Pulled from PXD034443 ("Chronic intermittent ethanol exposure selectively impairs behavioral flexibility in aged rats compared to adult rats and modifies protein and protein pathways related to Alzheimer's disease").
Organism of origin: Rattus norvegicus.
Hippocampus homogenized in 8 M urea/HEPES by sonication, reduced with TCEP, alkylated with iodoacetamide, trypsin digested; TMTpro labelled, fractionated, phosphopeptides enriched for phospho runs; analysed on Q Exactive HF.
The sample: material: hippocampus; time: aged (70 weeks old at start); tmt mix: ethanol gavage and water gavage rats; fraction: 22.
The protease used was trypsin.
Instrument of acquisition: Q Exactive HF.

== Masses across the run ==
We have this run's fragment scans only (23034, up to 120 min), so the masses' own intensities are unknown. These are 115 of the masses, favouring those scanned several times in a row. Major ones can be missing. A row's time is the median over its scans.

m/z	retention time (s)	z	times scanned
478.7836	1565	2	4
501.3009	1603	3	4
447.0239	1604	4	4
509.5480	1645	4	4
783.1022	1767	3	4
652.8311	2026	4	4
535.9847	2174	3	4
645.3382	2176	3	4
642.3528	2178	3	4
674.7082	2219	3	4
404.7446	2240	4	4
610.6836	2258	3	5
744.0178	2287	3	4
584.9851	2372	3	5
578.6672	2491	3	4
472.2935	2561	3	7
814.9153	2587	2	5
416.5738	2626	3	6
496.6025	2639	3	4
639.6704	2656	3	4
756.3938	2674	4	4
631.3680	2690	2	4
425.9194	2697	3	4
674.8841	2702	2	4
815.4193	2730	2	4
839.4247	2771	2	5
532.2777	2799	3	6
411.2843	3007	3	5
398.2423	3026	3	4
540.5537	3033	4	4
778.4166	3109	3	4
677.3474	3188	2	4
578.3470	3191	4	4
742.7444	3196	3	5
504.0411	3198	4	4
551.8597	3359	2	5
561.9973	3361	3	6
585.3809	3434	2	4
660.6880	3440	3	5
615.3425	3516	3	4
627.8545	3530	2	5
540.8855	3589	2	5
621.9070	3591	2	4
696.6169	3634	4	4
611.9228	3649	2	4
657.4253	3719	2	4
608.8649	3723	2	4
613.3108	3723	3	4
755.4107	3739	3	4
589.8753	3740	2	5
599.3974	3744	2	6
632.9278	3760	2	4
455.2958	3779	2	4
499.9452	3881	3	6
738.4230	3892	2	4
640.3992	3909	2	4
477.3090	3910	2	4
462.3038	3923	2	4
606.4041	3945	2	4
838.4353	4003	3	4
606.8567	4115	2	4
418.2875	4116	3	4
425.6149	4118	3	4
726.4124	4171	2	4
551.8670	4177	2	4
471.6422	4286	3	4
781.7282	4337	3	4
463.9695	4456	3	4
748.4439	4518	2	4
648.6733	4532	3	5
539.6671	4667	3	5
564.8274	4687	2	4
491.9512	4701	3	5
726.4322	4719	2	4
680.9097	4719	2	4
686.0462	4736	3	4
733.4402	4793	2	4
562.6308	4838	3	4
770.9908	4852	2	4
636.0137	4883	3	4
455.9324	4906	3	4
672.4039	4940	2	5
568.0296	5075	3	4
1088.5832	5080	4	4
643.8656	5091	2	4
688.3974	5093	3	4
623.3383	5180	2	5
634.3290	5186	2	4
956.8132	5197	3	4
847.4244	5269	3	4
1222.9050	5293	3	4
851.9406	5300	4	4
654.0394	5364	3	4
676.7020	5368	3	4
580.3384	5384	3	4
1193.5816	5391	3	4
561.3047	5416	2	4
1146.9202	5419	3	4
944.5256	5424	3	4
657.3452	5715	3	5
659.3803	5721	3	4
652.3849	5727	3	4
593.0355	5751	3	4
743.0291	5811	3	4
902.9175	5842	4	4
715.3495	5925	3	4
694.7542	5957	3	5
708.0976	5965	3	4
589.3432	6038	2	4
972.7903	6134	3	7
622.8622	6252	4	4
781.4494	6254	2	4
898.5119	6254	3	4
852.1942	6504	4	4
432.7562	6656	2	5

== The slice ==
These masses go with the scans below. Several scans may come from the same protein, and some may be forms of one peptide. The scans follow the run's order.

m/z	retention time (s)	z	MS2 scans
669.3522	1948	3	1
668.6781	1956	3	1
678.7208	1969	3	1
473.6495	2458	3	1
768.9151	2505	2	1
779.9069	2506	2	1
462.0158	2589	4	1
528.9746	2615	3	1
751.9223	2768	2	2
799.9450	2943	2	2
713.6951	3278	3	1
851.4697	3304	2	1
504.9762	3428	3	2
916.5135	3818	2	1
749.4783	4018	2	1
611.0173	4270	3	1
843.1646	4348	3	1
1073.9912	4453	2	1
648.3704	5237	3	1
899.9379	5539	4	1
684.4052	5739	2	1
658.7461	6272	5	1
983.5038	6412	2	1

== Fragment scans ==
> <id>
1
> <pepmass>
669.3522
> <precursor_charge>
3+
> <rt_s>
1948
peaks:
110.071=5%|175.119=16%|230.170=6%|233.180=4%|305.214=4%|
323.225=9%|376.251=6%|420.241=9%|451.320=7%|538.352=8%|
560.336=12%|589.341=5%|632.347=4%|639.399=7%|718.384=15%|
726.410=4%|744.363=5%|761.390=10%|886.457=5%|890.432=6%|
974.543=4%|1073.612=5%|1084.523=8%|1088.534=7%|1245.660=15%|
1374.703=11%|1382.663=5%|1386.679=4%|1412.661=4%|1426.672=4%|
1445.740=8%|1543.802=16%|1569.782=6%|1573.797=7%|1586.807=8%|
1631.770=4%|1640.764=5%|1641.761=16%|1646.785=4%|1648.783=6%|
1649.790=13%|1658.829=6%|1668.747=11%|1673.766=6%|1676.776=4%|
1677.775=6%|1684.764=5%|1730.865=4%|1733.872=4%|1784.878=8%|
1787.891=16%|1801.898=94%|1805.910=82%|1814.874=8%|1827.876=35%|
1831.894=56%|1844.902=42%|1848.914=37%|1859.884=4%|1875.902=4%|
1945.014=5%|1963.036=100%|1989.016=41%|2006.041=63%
Best candidate: [TMTpro]-APSPSESSASC[Carbamidomethyl]TSK[TMTpro] picked at isotope +2 (55%)
Source protein: Ring finger protein 214 (Rnf214, D4A3V4), if the peptide is right
Marked peaks: y1 = 451.32, y2 = 538.35, y3 = 639.40, y5 = 886.46, b1 = 376.25, b3 = 560.34, y11-H2O = 1426.67, b5-H2O = 726.41, cleaved tag = 305.21

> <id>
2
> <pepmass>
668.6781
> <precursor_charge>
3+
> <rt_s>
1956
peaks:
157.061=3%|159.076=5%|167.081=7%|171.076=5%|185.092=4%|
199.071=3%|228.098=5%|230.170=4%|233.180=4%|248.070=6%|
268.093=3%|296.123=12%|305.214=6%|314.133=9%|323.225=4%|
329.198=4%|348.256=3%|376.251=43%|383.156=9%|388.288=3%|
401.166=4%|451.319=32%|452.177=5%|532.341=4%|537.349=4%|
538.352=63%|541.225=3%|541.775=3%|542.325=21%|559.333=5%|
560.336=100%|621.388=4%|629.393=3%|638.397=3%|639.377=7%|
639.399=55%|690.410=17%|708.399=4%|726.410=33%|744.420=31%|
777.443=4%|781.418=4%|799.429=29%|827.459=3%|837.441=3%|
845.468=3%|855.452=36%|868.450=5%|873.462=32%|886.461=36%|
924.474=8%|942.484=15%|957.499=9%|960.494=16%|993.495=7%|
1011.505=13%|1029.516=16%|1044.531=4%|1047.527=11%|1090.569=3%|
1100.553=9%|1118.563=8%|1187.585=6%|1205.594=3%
Best candidate: [TMTpro]-APSPSESSASC[Carbamidomethyl]TSK[TMTpro] (99%)
Source protein: Ring finger protein 214 (Rnf214, D4A3V4)
Marked peaks: y1 = 451.32, y2 = 538.35, y3 = 639.40, y4 = 799.43, y5 = 886.46, y6 = 957.50, y7 = 1044.53, b1 = 376.25, b3 = 560.34, b5 = 744.42, b6 = 873.46, b7 = 960.49, b8 = 1047.53, b9 = 1118.56, b10 = 1205.59, y3-H2O = 621.39, y4-H2O = 781.42, y5-H2O = 868.45, b3-H2O = 542.33, b4-H2O = 639.38, b5-H2O = 726.41, b6-H2O = 855.45, b7-H2O = 942.48, b8-H2O = 1029.52, b9-H2O = 1100.55, b10-H2O = 1187.59, a1 = 348.26, a3 = 532.34, a6 = 845.47, a9 = 1090.57, internal-SA = 159.08, internal-PS-H2O = 167.08, internal-PS = 185.09, internal-SC[Carbamidomethyl] = 248.07, internal-PSE-H2O = 296.12, internal-PSE = 314.13, internal-SPSE = 401.17, cleaved tag = 305.21

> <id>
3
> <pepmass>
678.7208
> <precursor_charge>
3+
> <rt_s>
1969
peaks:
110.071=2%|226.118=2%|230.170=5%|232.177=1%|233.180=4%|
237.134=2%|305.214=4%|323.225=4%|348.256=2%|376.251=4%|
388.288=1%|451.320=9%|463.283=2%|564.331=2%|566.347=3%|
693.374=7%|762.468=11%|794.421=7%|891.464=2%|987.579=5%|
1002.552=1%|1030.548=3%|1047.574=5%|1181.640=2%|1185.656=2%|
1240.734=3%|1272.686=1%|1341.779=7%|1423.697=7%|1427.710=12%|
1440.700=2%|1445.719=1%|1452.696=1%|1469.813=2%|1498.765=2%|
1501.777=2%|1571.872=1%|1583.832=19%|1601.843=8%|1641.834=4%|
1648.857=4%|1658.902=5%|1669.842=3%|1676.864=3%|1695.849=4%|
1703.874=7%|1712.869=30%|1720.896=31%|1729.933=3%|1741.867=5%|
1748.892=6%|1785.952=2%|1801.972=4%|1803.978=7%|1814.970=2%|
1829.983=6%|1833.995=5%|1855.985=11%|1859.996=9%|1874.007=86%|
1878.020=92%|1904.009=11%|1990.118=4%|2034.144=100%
Best candidate: [TMTpro]-ASTETPRPQPVDK[TMTpro] (99%)
Source protein: Ring finger protein 214 (Rnf214, D4A3V4)
Marked peaks: y1 = 451.32, y2 = 566.35, y4 = 762.47, y6 = 987.58, y8 = 1240.73, y9 = 1341.78, y11 = 1571.87, y12 = 1658.90, b1 = 376.25, b2 = 463.28, b3 = 564.33, b4 = 693.37, b5 = 794.42, b7 = 1047.57, b9 = 1272.69, b12 = 1583.83, b7-NH3 = 1030.55, a1 = 348.26, precursor = 2034.14, cleaved tag = 305.21

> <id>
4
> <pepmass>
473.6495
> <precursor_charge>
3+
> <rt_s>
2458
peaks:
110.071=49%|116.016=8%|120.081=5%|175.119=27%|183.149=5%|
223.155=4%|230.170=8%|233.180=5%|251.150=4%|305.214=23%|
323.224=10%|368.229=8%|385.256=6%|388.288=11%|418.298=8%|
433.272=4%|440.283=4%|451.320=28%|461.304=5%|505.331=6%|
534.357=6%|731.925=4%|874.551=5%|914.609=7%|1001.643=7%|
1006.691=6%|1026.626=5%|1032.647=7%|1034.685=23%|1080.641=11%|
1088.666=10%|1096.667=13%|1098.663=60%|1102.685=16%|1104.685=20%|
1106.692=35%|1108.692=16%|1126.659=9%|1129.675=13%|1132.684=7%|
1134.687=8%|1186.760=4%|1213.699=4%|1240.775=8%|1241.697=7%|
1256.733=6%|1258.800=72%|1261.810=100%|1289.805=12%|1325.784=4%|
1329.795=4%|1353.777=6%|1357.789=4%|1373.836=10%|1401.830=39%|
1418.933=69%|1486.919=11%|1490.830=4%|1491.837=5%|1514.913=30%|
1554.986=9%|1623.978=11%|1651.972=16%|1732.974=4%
Best candidate: [TMTpro]-LSPK[TMTpro]PLR (85%)
Source protein: Pleckstrin homology domain-containing family F member 1 (Plekhf1, Q68FU1)
Marked peaks: y1 = 175.12, y3 = 385.26, y5 = 914.61, y6 = 1001.64, b1 = 418.30, b2 = 505.33, b4 = 1034.69, y3-NH3 = 368.23, a4 = 1006.69, precursor = 1418.93, cleaved tag = 305.21

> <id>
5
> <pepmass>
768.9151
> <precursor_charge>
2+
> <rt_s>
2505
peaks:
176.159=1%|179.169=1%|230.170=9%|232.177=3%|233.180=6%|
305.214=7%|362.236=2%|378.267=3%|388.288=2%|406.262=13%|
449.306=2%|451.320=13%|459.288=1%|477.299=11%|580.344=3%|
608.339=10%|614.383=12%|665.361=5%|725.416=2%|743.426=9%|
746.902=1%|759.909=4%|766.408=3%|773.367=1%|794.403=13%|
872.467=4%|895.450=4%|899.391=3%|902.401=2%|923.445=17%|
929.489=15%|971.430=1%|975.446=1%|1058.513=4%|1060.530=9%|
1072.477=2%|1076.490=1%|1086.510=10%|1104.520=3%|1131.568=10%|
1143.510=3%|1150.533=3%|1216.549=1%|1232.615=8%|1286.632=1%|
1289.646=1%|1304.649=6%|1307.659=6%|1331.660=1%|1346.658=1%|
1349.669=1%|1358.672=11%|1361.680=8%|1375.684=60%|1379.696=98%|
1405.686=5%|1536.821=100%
Best candidate: [TMTpro]-TAMGEEYK[TMTpro] (99%)
Source protein: Tryptophan--tRNA ligase, cytoplasmic (Wars1, Q6P7B0)
Marked peaks: y1 = 451.32, y2 = 614.38, y3 = 743.43, y4 = 872.47, y5 = 929.49, y6 = 1060.53, y7 = 1131.57, b1 = 406.26, b2 = 477.30, b3 = 608.34, b4 = 665.36, b5 = 794.40, b6 = 923.45, b7 = 1086.51, y3-H2O = 725.42, b2-H2O = 459.29, a1 = 378.27, a2 = 449.31, a3 = 580.34, a5 = 766.41, a6 = 895.45, a7 = 1058.51, precursor-H2O(2+) = 759.91, precursor = 1536.82, cleaved tag = 305.21

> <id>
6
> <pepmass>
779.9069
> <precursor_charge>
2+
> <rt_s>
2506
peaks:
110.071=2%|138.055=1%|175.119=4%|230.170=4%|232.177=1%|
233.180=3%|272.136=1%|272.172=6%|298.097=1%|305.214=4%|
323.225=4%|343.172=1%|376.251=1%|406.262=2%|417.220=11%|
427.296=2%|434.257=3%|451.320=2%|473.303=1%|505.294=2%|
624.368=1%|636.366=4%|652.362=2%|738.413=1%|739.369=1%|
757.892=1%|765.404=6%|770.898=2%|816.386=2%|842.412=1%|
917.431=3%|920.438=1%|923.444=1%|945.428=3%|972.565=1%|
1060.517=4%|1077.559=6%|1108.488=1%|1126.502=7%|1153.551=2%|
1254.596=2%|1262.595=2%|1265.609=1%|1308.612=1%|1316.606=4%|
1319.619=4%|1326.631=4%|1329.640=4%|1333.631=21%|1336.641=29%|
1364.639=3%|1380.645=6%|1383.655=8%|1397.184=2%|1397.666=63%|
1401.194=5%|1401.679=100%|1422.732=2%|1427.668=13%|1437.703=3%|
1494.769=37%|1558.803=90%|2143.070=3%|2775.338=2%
Best candidate: [TMTpro]-TAMGEEYK[TMTpro] with a sodium ion in place of a proton (+21.982 Da) (unlocalised) (35%)
Source protein: Tryptophan--tRNA ligase, cytoplasmic (Wars1, Q6P7B0), if the peptide is right
Marked peaks: y1 = 451.32, y3 = 765.40, y7 = 1153.55, b1 = 406.26, b6 = 945.43, b7 = 1108.49, a6 = 917.43, precursor-H2O(2+) = 770.90, precursor = 1558.80, cleaved tag = 305.21

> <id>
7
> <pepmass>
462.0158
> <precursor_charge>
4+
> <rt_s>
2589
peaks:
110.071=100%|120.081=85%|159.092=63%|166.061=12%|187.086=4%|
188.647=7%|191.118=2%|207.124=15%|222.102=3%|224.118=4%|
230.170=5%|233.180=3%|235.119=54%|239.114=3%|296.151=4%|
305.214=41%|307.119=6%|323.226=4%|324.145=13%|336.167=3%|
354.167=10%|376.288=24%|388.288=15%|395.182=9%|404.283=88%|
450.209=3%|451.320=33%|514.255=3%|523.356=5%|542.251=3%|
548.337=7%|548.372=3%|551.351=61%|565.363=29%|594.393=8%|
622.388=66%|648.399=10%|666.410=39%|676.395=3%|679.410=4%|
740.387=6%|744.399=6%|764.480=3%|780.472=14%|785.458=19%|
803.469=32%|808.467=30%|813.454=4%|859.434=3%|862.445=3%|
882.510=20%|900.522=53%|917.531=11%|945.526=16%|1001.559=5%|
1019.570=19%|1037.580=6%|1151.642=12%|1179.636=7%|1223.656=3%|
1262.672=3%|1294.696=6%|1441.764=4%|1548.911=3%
Best candidate: [TMTpro]-VFAWHPHTNK[TMTpro] (99%)
Source protein: Aladin WD repeat nucleoporin (Aaas, A0ABK0LBY3)
Marked peaks: y1 = 451.32, y2 = 565.36, y3 = 666.41, y4 = 803.47, y5 = 900.52, y6 = 1037.58, y7 = 1223.66, y8 = 1294.70, y9 = 1441.76, b1 = 404.28, b2 = 551.35, b3 = 622.39, b4 = 808.47, b5 = 945.53, b7 = 1179.64, y2-NH3 = 548.34, y3-H2O = 648.40, y4-H2O = 785.46, y5-H2O = 882.51, y6-H2O = 1019.57, b8-H2O = 1262.67, a1 = 376.29, a2 = 523.36, a3 = 594.39, a4 = 780.47, a5 = 917.53, a7 = 1151.64, internal-HP-CO = 207.12, internal-HP = 235.12, internal-HT = 239.11, internal-WH-CO = 296.15, internal-WH = 324.15, internal-PHT = 336.17, internal-AWH = 395.18, internal-PHTN = 450.21, internal-FAWH = 542.25, H immonium = 110.07, F immonium = 120.08, W immonium = 159.09, cleaved tag = 305.21

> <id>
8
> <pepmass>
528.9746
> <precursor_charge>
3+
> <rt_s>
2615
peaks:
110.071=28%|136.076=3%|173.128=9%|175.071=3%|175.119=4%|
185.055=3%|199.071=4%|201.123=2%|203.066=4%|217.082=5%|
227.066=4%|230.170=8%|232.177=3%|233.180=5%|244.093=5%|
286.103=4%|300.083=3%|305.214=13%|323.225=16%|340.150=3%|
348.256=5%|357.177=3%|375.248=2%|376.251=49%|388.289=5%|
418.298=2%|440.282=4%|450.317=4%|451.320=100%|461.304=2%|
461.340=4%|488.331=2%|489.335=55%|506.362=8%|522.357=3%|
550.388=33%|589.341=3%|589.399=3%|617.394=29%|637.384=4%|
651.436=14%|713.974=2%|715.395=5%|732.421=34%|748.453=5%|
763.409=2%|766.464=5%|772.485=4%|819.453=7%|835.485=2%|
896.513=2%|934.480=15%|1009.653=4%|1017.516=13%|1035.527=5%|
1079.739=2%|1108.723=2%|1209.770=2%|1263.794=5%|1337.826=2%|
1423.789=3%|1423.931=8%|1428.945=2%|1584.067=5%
Best candidate: [TMTpro]-ALQDSDTVK[TMTpro] (99%)
Source protein: Torsin-1A-interacting protein 2 (Tor1aip2, Q6P752)
Marked peaks: y1 = 451.32, y2 = 550.39, y3 = 651.44, y4 = 766.46, b1 = 376.25, b2 = 489.34, b3 = 617.39, b4 = 732.42, b5 = 819.45, b6 = 934.48, b7 = 1035.53, y4-H2O = 748.45, y5-H2O = 835.49, b4-NH3 = 715.40, b7-H2O = 1017.52, a1 = 348.26, a2 = 461.34, a3 = 589.40, internal-TV-CO = 173.13, internal-DS-CO = 175.07, internal-DS-H2O = 185.06, internal-DT-H2O = 199.07, internal-TV = 201.12, internal-DS = 203.07, internal-DT = 217.08, internal-QD = 244.09, internal-LQD = 357.18, cleaved tag = 305.21

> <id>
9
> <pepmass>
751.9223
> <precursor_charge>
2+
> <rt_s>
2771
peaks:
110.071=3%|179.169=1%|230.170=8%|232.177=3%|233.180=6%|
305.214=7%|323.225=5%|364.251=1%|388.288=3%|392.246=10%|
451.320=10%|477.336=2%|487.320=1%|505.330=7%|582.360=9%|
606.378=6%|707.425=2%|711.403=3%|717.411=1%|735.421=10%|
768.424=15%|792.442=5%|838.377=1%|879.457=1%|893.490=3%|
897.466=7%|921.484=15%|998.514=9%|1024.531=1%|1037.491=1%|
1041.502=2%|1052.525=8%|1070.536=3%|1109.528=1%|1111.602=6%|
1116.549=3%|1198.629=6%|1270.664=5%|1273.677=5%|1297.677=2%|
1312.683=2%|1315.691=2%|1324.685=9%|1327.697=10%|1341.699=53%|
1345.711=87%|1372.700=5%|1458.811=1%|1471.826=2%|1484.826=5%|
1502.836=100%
Best candidate: [TMTpro]-SLTEGEMK[TMTpro] (99%)
Source protein: SAM and SH3 domain containing 1 (Sash1, A0A8I6GLI1)
Marked peaks: y1 = 451.32, y2 = 582.36, y3 = 711.40, y4 = 768.42, y5 = 897.47, y6 = 998.51, y7 = 1111.60, b1 = 392.25, b2 = 505.33, b3 = 606.38, b4 = 735.42, b5 = 792.44, b6 = 921.48, b7 = 1052.53, y5-H2O = 879.46, b2-H2O = 487.32, b4-H2O = 717.41, a1 = 364.25, a2 = 477.34, a4 = 707.43, a6 = 893.49, a7 = 1024.53, precursor = 1502.84, cleaved tag = 305.21

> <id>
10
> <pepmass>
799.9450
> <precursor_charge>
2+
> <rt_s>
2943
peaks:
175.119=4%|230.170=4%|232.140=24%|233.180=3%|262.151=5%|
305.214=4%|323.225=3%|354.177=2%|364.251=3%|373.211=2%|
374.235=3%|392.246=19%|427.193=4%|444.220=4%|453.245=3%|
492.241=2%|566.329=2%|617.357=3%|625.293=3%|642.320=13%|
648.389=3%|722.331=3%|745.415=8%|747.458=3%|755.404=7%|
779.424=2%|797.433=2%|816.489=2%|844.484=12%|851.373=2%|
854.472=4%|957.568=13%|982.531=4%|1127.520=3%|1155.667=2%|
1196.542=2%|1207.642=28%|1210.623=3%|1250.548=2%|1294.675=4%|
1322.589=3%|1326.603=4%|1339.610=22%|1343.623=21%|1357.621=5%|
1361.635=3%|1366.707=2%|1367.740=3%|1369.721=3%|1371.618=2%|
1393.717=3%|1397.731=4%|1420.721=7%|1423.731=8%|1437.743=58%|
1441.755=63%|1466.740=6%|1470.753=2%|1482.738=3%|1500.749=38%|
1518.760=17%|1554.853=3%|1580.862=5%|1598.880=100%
Best candidate: [TMTpro]-SPQQVLPTPDGR (99%)
Source protein: NADPH:adrenodoxin oxidoreductase, mitochondrial (Fdxr, P56522)
Marked peaks: y1 = 175.12, y2 = 232.14, y4 = 444.22, y6 = 642.32, y7 = 755.40, y8 = 854.47, y9 = 982.53, y11 = 1207.64, b1 = 392.25, b3 = 617.36, b4 = 745.42, b5 = 844.48, b6 = 957.57, b8 = 1155.67, b10 = 1367.74, y4-NH3 = 427.19, y6-NH3 = 625.29, a1 = 364.25, a5 = 816.49, precursor = 1598.88, internal-PQQ = 354.18, internal-PQQV = 453.25, internal-PQQVL = 566.33, cleaved tag = 305.21

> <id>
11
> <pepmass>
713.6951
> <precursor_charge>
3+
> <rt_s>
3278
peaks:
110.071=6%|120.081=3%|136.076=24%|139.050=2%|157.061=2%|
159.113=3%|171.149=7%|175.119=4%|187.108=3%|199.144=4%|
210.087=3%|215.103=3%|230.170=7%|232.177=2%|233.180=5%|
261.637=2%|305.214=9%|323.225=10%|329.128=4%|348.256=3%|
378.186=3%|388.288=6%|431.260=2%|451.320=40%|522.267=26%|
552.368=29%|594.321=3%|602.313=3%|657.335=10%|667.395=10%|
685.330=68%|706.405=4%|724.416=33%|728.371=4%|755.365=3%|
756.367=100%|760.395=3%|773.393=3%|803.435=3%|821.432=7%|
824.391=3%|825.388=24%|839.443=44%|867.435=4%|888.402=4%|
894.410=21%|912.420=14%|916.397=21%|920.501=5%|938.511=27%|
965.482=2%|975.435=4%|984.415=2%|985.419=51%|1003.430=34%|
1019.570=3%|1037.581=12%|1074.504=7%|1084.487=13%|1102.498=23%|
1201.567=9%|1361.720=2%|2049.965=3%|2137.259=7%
Best candidate: [TMTpro]-GC[Carbamidomethyl]YAC[Carbamidomethyl]SVVVDGDTK[TMTpro] (99%)
Source protein: Phosphatidylinositol 3-kinase regulatory subunit beta (Pik3r2, A6KA00)
Marked peaks: y1 = 451.32, y2 = 552.37, y3 = 667.40, y4 = 724.42, y5 = 839.44, y6 = 938.51, y7 = 1037.58, b2 = 522.27, b3 = 685.33, b4 = 756.37, b5 = 916.40, b6 = 1003.43, b7 = 1102.50, b8 = 1201.57, y4-H2O = 706.41, y5-H2O = 821.43, y6-H2O = 920.50, y7-H2O = 1019.57, b6-H2O = 985.42, b7-H2O = 1084.49, a3 = 657.34, a4 = 728.37, a5 = 888.40, a6 = 975.44, a7 = 1074.50, internal-SV-CO = 159.11, internal-VV-CO = 171.15, internal-SV = 187.11, internal-VV = 199.14, internal-VD = 215.10, Y immonium = 136.08, cleaved tag = 305.21

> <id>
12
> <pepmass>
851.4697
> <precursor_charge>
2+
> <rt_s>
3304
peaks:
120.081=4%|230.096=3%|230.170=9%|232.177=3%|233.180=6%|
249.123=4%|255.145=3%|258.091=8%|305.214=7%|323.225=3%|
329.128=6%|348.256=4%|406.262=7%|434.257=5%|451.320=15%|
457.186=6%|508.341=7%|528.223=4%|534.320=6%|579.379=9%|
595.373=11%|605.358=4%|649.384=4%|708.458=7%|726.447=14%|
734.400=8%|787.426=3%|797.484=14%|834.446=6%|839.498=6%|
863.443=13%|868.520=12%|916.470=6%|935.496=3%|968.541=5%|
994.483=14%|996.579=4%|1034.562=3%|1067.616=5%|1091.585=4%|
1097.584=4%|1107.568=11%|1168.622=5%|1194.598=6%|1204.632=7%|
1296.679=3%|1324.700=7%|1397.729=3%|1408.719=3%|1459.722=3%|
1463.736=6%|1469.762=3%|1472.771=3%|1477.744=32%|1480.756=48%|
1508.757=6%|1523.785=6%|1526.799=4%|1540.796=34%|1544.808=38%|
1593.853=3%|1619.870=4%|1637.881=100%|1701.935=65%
Best candidate: [TMTpro]-TQAEEMLSGK[TMTpro] (99%)
Source protein: Phosphatidylinositol 3-kinase regulatory subunit beta (Pik3r2, A6KA00)
Marked peaks: y1 = 451.32, y2 = 508.34, y3 = 595.37, y4 = 708.46, y5 = 839.50, y6 = 968.54, y7 = 1097.58, y8 = 1168.62, y9 = 1296.68, b1 = 406.26, b2 = 534.32, b3 = 605.36, b4 = 734.40, b5 = 863.44, b6 = 994.48, b7 = 1107.57, b8 = 1194.60, precursor = 1701.94, cleaved tag = 305.21

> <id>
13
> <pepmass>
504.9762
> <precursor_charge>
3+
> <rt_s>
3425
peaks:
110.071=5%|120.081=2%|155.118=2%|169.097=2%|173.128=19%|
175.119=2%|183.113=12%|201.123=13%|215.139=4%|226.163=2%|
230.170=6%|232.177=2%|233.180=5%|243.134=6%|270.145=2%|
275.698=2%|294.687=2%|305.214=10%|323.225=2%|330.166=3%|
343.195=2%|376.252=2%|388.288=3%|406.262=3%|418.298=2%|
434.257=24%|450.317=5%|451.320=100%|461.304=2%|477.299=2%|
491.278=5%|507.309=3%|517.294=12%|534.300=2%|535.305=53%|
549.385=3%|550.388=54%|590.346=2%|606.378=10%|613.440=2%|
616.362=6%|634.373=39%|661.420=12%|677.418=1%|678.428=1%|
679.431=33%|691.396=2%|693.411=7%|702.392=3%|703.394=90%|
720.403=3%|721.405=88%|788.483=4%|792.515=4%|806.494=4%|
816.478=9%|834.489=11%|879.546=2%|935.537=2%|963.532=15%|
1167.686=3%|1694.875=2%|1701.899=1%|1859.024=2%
Best candidate: [TMTpro]-ETVSIEVK[TMTpro] (99%)
Source protein: Methyl-CpG-binding protein 2 (Mecp2, Q00566)
Marked peaks: y1 = 451.32, y1(2+) = 226.16, y2 = 550.39, y2(2+) = 275.70, y3 = 679.43, y4 = 792.52, y5 = 879.55, b1 = 434.26, b2 = 535.31, b3 = 634.37, b4 = 721.41, b5 = 834.49, b6 = 963.53, y3-H2O = 661.42, b2-H2O = 517.29, b3-H2O = 616.36, b4-H2O = 703.39, b5-H2O = 816.48, a1 = 406.26, a2 = 507.31, a3 = 606.38, a4 = 693.41, a5 = 806.49, a6 = 935.54, internal-TV-CO = 173.13, internal-TV-H2O = 183.11, internal-TV = 201.12, internal-IE-CO = 215.14, internal-IE = 243.13, internal-SIE = 330.17, cleaved tag = 305.21

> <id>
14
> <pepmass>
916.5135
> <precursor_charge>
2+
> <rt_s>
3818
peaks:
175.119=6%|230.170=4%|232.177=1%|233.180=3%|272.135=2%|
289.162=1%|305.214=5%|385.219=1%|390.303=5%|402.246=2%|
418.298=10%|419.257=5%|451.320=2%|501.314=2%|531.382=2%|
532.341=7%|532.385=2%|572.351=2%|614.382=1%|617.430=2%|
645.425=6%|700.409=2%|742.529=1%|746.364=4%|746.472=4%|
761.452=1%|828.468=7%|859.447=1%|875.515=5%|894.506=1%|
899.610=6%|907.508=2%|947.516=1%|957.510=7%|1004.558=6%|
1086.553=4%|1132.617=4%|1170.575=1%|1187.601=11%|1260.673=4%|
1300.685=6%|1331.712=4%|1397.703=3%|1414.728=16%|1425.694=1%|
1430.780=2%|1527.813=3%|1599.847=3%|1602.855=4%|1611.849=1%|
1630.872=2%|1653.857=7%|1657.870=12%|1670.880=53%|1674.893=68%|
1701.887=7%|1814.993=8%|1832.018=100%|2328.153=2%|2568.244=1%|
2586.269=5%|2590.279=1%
Best candidate: [TMTpro]-LNITEEQQAVLNR (99%)
Source protein: Echinoderm microtubule-associated protein-like 1 (Eml1, Q4V8C3)
Marked peaks: y1 = 175.12, y2 = 289.16, y3 = 402.25, y4 = 501.31, y5 = 572.35, y6 = 700.41, y7 = 828.47, y8 = 957.51, y9 = 1086.55, y10 = 1187.60, y11 = 1300.69, y12 = 1414.73, b1 = 418.30, b2 = 532.34, b3 = 645.43, b4 = 746.47, b5 = 875.52, b6 = 1004.56, b7 = 1132.62, b8 = 1260.67, b9 = 1331.71, b10 = 1430.78, y2-NH3 = 272.14, y3-NH3 = 385.22, y10-NH3 = 1170.58, y12-NH3 = 1397.70, a1 = 390.30, a3 = 617.43, precursor-H2O(2+) = 907.51, precursor = 1832.02, cleaved tag = 305.21

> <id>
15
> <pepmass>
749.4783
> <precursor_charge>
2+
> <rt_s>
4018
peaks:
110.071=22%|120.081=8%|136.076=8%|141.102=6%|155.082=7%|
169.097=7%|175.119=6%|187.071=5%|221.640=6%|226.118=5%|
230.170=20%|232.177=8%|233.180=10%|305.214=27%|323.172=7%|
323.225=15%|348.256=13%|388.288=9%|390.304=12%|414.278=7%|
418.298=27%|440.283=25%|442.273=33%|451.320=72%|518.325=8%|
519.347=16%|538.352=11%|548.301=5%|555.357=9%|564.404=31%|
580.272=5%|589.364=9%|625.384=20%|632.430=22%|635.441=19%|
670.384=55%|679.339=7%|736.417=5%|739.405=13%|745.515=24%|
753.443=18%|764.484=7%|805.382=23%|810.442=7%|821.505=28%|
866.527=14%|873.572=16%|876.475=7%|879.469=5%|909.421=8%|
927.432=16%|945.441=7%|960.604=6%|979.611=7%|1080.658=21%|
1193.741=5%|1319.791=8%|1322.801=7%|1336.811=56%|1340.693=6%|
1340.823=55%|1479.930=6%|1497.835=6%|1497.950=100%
Best candidate: [TMTpro]-ITLLQSSK[TMTpro] (99%)
Source protein: Cap binding complex dependent translation initiation factor (Ctif, D3ZD47)
Marked peaks: y1 = 451.32, y2 = 538.35, y3 = 625.38, y4 = 753.44, y5 = 866.53, y6 = 979.61, y7 = 1080.66, b1 = 418.30, b2 = 519.35, b3 = 632.43, b4 = 745.52, b5 = 873.57, b6 = 960.60, y4-NH3 = 736.42, a1 = 390.30, precursor = 1497.95, cleaved tag = 305.21

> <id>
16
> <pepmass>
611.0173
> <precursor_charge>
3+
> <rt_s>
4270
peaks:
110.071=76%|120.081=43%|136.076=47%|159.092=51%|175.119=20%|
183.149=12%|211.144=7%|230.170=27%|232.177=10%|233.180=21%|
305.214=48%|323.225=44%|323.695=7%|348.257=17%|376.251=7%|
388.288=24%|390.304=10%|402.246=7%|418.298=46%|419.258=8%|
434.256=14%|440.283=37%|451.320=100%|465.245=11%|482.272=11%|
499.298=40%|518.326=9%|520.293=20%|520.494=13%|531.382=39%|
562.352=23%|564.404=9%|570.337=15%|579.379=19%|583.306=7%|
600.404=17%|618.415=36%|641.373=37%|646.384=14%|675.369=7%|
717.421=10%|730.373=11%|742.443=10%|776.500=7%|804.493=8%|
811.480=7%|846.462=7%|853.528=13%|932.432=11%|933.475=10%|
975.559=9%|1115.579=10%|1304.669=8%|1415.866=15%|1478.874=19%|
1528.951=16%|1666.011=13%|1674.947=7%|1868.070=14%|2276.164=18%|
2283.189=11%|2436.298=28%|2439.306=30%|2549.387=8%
Best candidate: [TMTpro]-LISWNGNYQK[TMTpro] (99%)
Source protein: Echinoderm microtubule-associated protein-like 1 (Eml1, Q4V8C3)
Marked peaks: y1 = 451.32, y2 = 579.38, y3 = 742.44, b1 = 418.30, b2 = 531.38, b3 = 618.42, b4 = 804.49, b6 = 975.56, y2-NH3 = 562.35, b3-H2O = 600.40, a1 = 390.30, a4 = 776.50, Y immonium = 136.08, W immonium = 159.09, cleaved tag = 305.21

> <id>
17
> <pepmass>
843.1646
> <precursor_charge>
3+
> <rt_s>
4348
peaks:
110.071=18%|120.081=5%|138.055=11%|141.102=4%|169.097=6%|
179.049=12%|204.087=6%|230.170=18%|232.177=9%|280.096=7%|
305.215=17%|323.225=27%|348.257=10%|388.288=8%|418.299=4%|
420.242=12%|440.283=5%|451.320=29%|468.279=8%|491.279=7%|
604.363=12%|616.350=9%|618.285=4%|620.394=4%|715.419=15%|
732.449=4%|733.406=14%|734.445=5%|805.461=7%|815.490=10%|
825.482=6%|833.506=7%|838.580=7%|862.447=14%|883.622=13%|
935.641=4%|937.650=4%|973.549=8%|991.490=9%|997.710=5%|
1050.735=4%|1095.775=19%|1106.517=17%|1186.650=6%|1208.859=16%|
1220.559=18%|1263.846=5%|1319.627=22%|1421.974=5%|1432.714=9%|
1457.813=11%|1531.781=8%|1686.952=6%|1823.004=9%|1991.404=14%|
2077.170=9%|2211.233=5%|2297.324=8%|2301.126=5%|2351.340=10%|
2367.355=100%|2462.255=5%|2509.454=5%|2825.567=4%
Best candidate: [TMTpro]-DALEEEDNVLVLK[TMTpro]K[TMTpro] (99%)
Source protein: Protein disulfide-isomerase (P4hb, P04785)
Marked peaks: y1 = 451.32, y2 = 883.62, y4 = 1095.78, y5 = 1208.86, y7 = 1421.97, b1 = 420.24, b2 = 491.28, b3 = 604.36, b4 = 733.41, b5 = 862.45, b6 = 991.49, b7 = 1106.52, b8 = 1220.56, b9 = 1319.63, b10 = 1432.71, b11 = 1531.78, b13 = 2077.17, cleaved tag = 305.22

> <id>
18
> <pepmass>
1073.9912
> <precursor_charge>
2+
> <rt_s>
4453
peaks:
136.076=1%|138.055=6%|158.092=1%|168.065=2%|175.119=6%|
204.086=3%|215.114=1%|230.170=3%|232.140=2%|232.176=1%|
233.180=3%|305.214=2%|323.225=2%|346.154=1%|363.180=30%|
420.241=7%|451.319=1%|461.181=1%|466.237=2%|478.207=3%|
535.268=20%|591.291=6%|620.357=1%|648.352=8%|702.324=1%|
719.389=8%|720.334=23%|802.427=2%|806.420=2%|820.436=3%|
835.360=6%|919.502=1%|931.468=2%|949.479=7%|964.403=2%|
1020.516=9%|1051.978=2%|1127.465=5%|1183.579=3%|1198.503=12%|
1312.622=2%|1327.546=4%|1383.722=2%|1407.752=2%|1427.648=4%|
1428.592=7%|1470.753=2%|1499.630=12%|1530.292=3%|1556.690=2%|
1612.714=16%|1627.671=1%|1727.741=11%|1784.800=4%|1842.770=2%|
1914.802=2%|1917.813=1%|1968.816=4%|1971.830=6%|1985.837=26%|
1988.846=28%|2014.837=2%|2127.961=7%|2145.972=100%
Best candidate: [TMTpro]-DDIATEAYEDELDMGR (99%)
Source protein: Metabotropic glycine receptor (Gpr158, D4A6L0)
Marked peaks: y1 = 175.12, y2 = 232.14, y3 = 363.18, y4 = 478.21, y5 = 591.29, y6 = 720.33, y7 = 835.36, y8 = 964.40, y9 = 1127.47, y10 = 1198.50, y11 = 1327.55, y12 = 1428.59, y13 = 1499.63, y14 = 1612.71, y15 = 1727.74, b1 = 420.24, b2 = 535.27, b3 = 648.35, b4 = 719.39, b5 = 820.44, b6 = 949.48, b7 = 1020.52, b8 = 1183.58, b9 = 1312.62, b10 = 1427.65, b11 = 1556.69, b13 = 1784.80, y1-NH3 = 158.09, y2-NH3 = 215.11, y3-NH3 = 346.15, y4-NH3 = 461.18, y6-H2O = 702.32, b5-H2O = 802.43, b6-H2O = 931.47, a3 = 620.36, Y immonium = 136.08, cleaved tag = 305.21

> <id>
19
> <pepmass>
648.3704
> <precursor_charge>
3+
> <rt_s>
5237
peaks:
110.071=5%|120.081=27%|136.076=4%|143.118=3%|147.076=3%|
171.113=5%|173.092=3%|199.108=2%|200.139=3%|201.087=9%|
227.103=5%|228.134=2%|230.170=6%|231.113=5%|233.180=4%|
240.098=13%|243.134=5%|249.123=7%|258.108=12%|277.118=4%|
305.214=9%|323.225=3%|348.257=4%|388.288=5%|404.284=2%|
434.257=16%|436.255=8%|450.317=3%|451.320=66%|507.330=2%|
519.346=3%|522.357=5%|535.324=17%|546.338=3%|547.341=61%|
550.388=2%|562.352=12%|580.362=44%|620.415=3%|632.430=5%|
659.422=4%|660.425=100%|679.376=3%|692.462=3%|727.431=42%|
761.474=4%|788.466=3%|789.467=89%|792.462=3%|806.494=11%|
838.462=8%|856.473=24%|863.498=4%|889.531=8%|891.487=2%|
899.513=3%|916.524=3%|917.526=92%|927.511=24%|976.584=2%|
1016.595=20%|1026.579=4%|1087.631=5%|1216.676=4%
Best candidate: [TMTpro]-ELLEQVAEFEK[TMTpro] (99%)
Source protein: Leucine zipper transcription factor-like protein 1 (Lztfl1, Q562C6)
Marked peaks: y1 = 451.32, y2 = 580.36, y3 = 727.43, y4 = 856.47, y5 = 927.51, y6 = 1026.58, b1 = 434.26, b2 = 547.34, b3 = 660.43, b4 = 789.47, b5 = 917.53, b6 = 1016.60, b7 = 1087.63, b8 = 1216.68, y2-H2O = 562.35, y4-H2O = 838.46, b5-H2O = 899.51, a2 = 519.35, a3 = 632.43, a4 = 761.47, a5 = 889.53, internal-VA-CO = 143.12, internal-VA = 171.11, internal-AE-CO = 173.09, internal-QV-CO = 200.14, internal-AE = 201.09, internal-QV = 228.13, internal-EQ-H2O = 240.10, internal-LE = 243.13, internal-EF-CO = 249.12, internal-EQ = 258.11, internal-EF = 277.12, F immonium = 120.08, cleaved tag = 305.21

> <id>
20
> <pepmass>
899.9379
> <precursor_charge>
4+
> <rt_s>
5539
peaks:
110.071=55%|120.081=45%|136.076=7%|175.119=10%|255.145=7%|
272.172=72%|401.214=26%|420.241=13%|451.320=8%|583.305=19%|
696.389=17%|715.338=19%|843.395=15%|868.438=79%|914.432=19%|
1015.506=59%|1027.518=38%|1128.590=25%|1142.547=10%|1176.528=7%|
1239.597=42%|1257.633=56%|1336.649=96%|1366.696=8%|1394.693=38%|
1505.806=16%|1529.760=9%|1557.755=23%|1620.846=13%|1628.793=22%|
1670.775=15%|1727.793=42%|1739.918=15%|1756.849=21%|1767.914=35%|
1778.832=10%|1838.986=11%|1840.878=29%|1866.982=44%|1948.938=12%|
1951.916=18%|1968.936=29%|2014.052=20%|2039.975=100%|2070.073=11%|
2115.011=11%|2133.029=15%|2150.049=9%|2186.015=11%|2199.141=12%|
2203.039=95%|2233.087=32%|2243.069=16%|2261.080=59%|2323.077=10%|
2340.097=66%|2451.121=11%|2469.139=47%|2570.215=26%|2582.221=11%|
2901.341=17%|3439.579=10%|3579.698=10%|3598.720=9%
Best candidate: unknown

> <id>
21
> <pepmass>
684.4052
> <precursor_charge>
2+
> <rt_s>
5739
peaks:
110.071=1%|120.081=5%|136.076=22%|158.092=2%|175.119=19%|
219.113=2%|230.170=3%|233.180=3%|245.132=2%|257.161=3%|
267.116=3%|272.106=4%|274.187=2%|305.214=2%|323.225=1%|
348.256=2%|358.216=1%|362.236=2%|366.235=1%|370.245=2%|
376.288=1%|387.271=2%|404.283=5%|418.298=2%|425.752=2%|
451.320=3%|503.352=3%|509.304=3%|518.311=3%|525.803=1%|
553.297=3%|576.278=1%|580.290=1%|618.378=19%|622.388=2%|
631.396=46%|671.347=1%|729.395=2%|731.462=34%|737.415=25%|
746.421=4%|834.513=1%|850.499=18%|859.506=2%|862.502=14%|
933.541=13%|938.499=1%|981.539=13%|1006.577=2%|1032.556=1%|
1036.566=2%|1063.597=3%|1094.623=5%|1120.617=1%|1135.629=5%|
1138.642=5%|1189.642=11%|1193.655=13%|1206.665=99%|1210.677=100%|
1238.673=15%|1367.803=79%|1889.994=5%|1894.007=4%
Best candidate: [TMTpro]-GFLDLMLVR (99%)
Source protein: Serine/threonine-protein kinase PAK 5 (Pak5, D4A280)
Marked peaks: y1 = 175.12, y2 = 274.19, y3 = 387.27, y4 = 518.31, y5 = 631.40, y6 = 746.42, y7 = 859.51, y8 = 1006.58, b1 = 362.24, b2 = 509.30, b3 = 622.39, b4 = 737.42, b5 = 850.50, b6 = 981.54, b7 = 1094.62, y1-NH3 = 158.09, y2-NH3 = 257.16, y3-NH3 = 370.25, y6-NH3 = 729.40, precursor = 1367.80, internal-LML = 358.22, F immonium = 120.08, cleaved tag = 305.21

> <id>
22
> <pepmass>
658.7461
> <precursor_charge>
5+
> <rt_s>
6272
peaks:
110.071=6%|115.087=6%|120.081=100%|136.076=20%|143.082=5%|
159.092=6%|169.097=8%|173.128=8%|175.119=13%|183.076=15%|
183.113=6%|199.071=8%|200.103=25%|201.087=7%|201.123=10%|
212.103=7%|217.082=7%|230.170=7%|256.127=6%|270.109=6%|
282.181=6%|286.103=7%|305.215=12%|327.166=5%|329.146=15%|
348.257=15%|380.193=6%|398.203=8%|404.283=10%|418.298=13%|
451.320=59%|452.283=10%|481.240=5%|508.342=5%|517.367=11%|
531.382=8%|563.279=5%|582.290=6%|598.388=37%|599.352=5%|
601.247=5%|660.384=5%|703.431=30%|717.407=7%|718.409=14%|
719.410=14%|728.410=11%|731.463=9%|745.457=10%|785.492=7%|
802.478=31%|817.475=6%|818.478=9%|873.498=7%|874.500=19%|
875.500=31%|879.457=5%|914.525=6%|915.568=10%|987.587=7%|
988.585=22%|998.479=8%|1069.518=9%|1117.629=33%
Best candidate: TGPAATTLSDTAAAESLVDSSEVTVIGFFK[TMTpro] (90%)
Source protein: Protein disulfide-isomerase (P4hb, P04785)
Marked peaks: y1 = 451.32, y2 = 598.39, y3 = 745.46, y4 = 802.48, y5 = 915.57, b3 = 256.13, b4 = 327.17, b5 = 398.20, b5-H2O = 380.19, b6-H2O = 481.24, b7-H2O = 582.29, b11-H2O = 998.48, b12-H2O = 1069.52, F immonium = 120.08, cleaved tag = 305.22

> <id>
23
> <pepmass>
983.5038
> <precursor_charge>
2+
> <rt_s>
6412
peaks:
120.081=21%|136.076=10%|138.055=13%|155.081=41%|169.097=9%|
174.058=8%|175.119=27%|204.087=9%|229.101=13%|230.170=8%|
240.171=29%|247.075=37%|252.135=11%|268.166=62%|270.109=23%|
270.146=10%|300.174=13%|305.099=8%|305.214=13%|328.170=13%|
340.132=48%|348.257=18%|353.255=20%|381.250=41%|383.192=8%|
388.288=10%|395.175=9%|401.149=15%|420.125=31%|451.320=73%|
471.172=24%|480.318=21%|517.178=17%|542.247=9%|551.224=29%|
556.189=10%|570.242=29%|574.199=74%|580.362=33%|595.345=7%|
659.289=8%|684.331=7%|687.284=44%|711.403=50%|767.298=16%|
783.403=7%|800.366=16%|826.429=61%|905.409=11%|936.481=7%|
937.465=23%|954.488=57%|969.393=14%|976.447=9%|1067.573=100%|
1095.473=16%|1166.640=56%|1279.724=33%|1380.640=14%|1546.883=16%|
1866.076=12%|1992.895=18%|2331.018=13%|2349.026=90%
Best candidate: [Acetyl]-MMDPGLLVLQDMEK[TMTpro] (99%)
Source protein: N-acylglucosamine 2-epimerase (Renbp, A6KRT2)
Marked peaks: y1 = 451.32, y2 = 580.36, y3 = 711.40, y4 = 826.43, y5 = 954.49, y6 = 1067.57, y7 = 1166.64, y8 = 1279.72, y11 = 1546.88, b1 = 174.06, b2 = 305.10, b3 = 420.13, b4 = 517.18, b5 = 574.20, b6 = 687.28, b7 = 800.37, y5-H2O = 936.48, y5-NH3 = 937.47, b5-H2O = 556.19, a6 = 659.29, internal-PG = 155.08, internal-MD = 247.08, internal-PGL = 268.17, internal-DPG = 270.11, internal-PGLL = 381.25, internal-DPGL = 383.19, internal-MDPG = 401.15, internal-PGLLV = 480.32, cleaved tag = 305.21

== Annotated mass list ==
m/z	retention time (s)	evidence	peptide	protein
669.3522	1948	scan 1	[TMTpro]-APSPSESSASC[Carbamidomethyl]TSK[TMTpro] picked at isotope +2 (uncertain)	Rnf214, if the peptide is right
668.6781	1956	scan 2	[TMTpro]-APSPSESSASC[Carbamidomethyl]TSK[TMTpro]	Rnf214
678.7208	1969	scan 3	[TMTpro]-ASTETPRPQPVDK[TMTpro]	Rnf214
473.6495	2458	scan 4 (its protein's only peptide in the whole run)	[TMTpro]-LSPK[TMTpro]PLR	Plekhf1 (rests on one peptide)
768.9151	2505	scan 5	[TMTpro]-TAMGEEYK[TMTpro]	Wars1
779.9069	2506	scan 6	[TMTpro]-TAMGEEYK[TMTpro], carrying a sodium ion in place of a proton (+21.982 Da) at an undetermined site (only a guess)	Wars1, if the peptide is right
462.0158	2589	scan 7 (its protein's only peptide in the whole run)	[TMTpro]-VFAWHPHTNK[TMTpro]	Aaas (rests on one peptide)
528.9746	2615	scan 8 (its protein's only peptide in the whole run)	[TMTpro]-ALQDSDTVK[TMTpro]	Tor1aip2 (rests on one peptide)
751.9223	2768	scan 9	[TMTpro]-SLTEGEMK[TMTpro]	Sash1
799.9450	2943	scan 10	[TMTpro]-SPQQVLPTPDGR	Fdxr
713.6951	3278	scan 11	[TMTpro]-GC[Carbamidomethyl]YAC[Carbamidomethyl]SVVVDGDTK[TMTpro]	Pik3r2
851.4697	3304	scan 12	[TMTpro]-TQAEEMLSGK[TMTpro]	Pik3r2
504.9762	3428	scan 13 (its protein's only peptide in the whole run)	[TMTpro]-ETVSIEVK[TMTpro]	Mecp2 (rests on one peptide)
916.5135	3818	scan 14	[TMTpro]-LNITEEQQAVLNR	Eml1
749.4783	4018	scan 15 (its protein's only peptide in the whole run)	[TMTpro]-ITLLQSSK[TMTpro]	Ctif (rests on one peptide)
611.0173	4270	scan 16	[TMTpro]-LISWNGNYQK[TMTpro]	Eml1
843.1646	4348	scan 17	[TMTpro]-DALEEEDNVLVLK[TMTpro]K[TMTpro]	P4hb
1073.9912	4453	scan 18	[TMTpro]-DDIATEAYEDELDMGR	Gpr158
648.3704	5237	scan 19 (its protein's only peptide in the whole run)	[TMTpro]-ELLEQVAEFEK[TMTpro]	Lztfl1 (rests on one peptide)
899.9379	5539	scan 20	not assigned	-
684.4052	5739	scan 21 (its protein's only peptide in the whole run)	[TMTpro]-GFLDLMLVR	Pak5 (rests on one peptide)
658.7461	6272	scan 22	TGPAATTLSDTAAAESLVDSSEVTVIGFFK[TMTpro]	P4hb
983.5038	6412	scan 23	[Acetyl]-MMDPGLLVLQDMEK[TMTpro]	Renbp

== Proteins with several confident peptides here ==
- Scans 2 and 3: 2 peptides of Ring finger protein 214 (Rnf214, D4A3V4). These scans cover residues 13-26 and 542-554 of its 703 residues. Scan 1 may belong here too.
- Scans 11 and 12: 2 peptides of Phosphatidylinositol 3-kinase regulatory subunit beta (Pik3r2, A6KA00). These scans cover residues 624-633 and 647-660 of its 722 residues.
- Scans 14 and 16: 2 peptides of Echinoderm microtubule-associated protein-like 1 (Eml1, Q4V8C3). These scans cover residues 66-78 and 483-492 of its 814 residues.
- Scans 17 and 22: 2 peptides of Protein disulfide-isomerase (P4hb, P04785). These scans cover residues 20-33 and 135-164 of its 509 residues.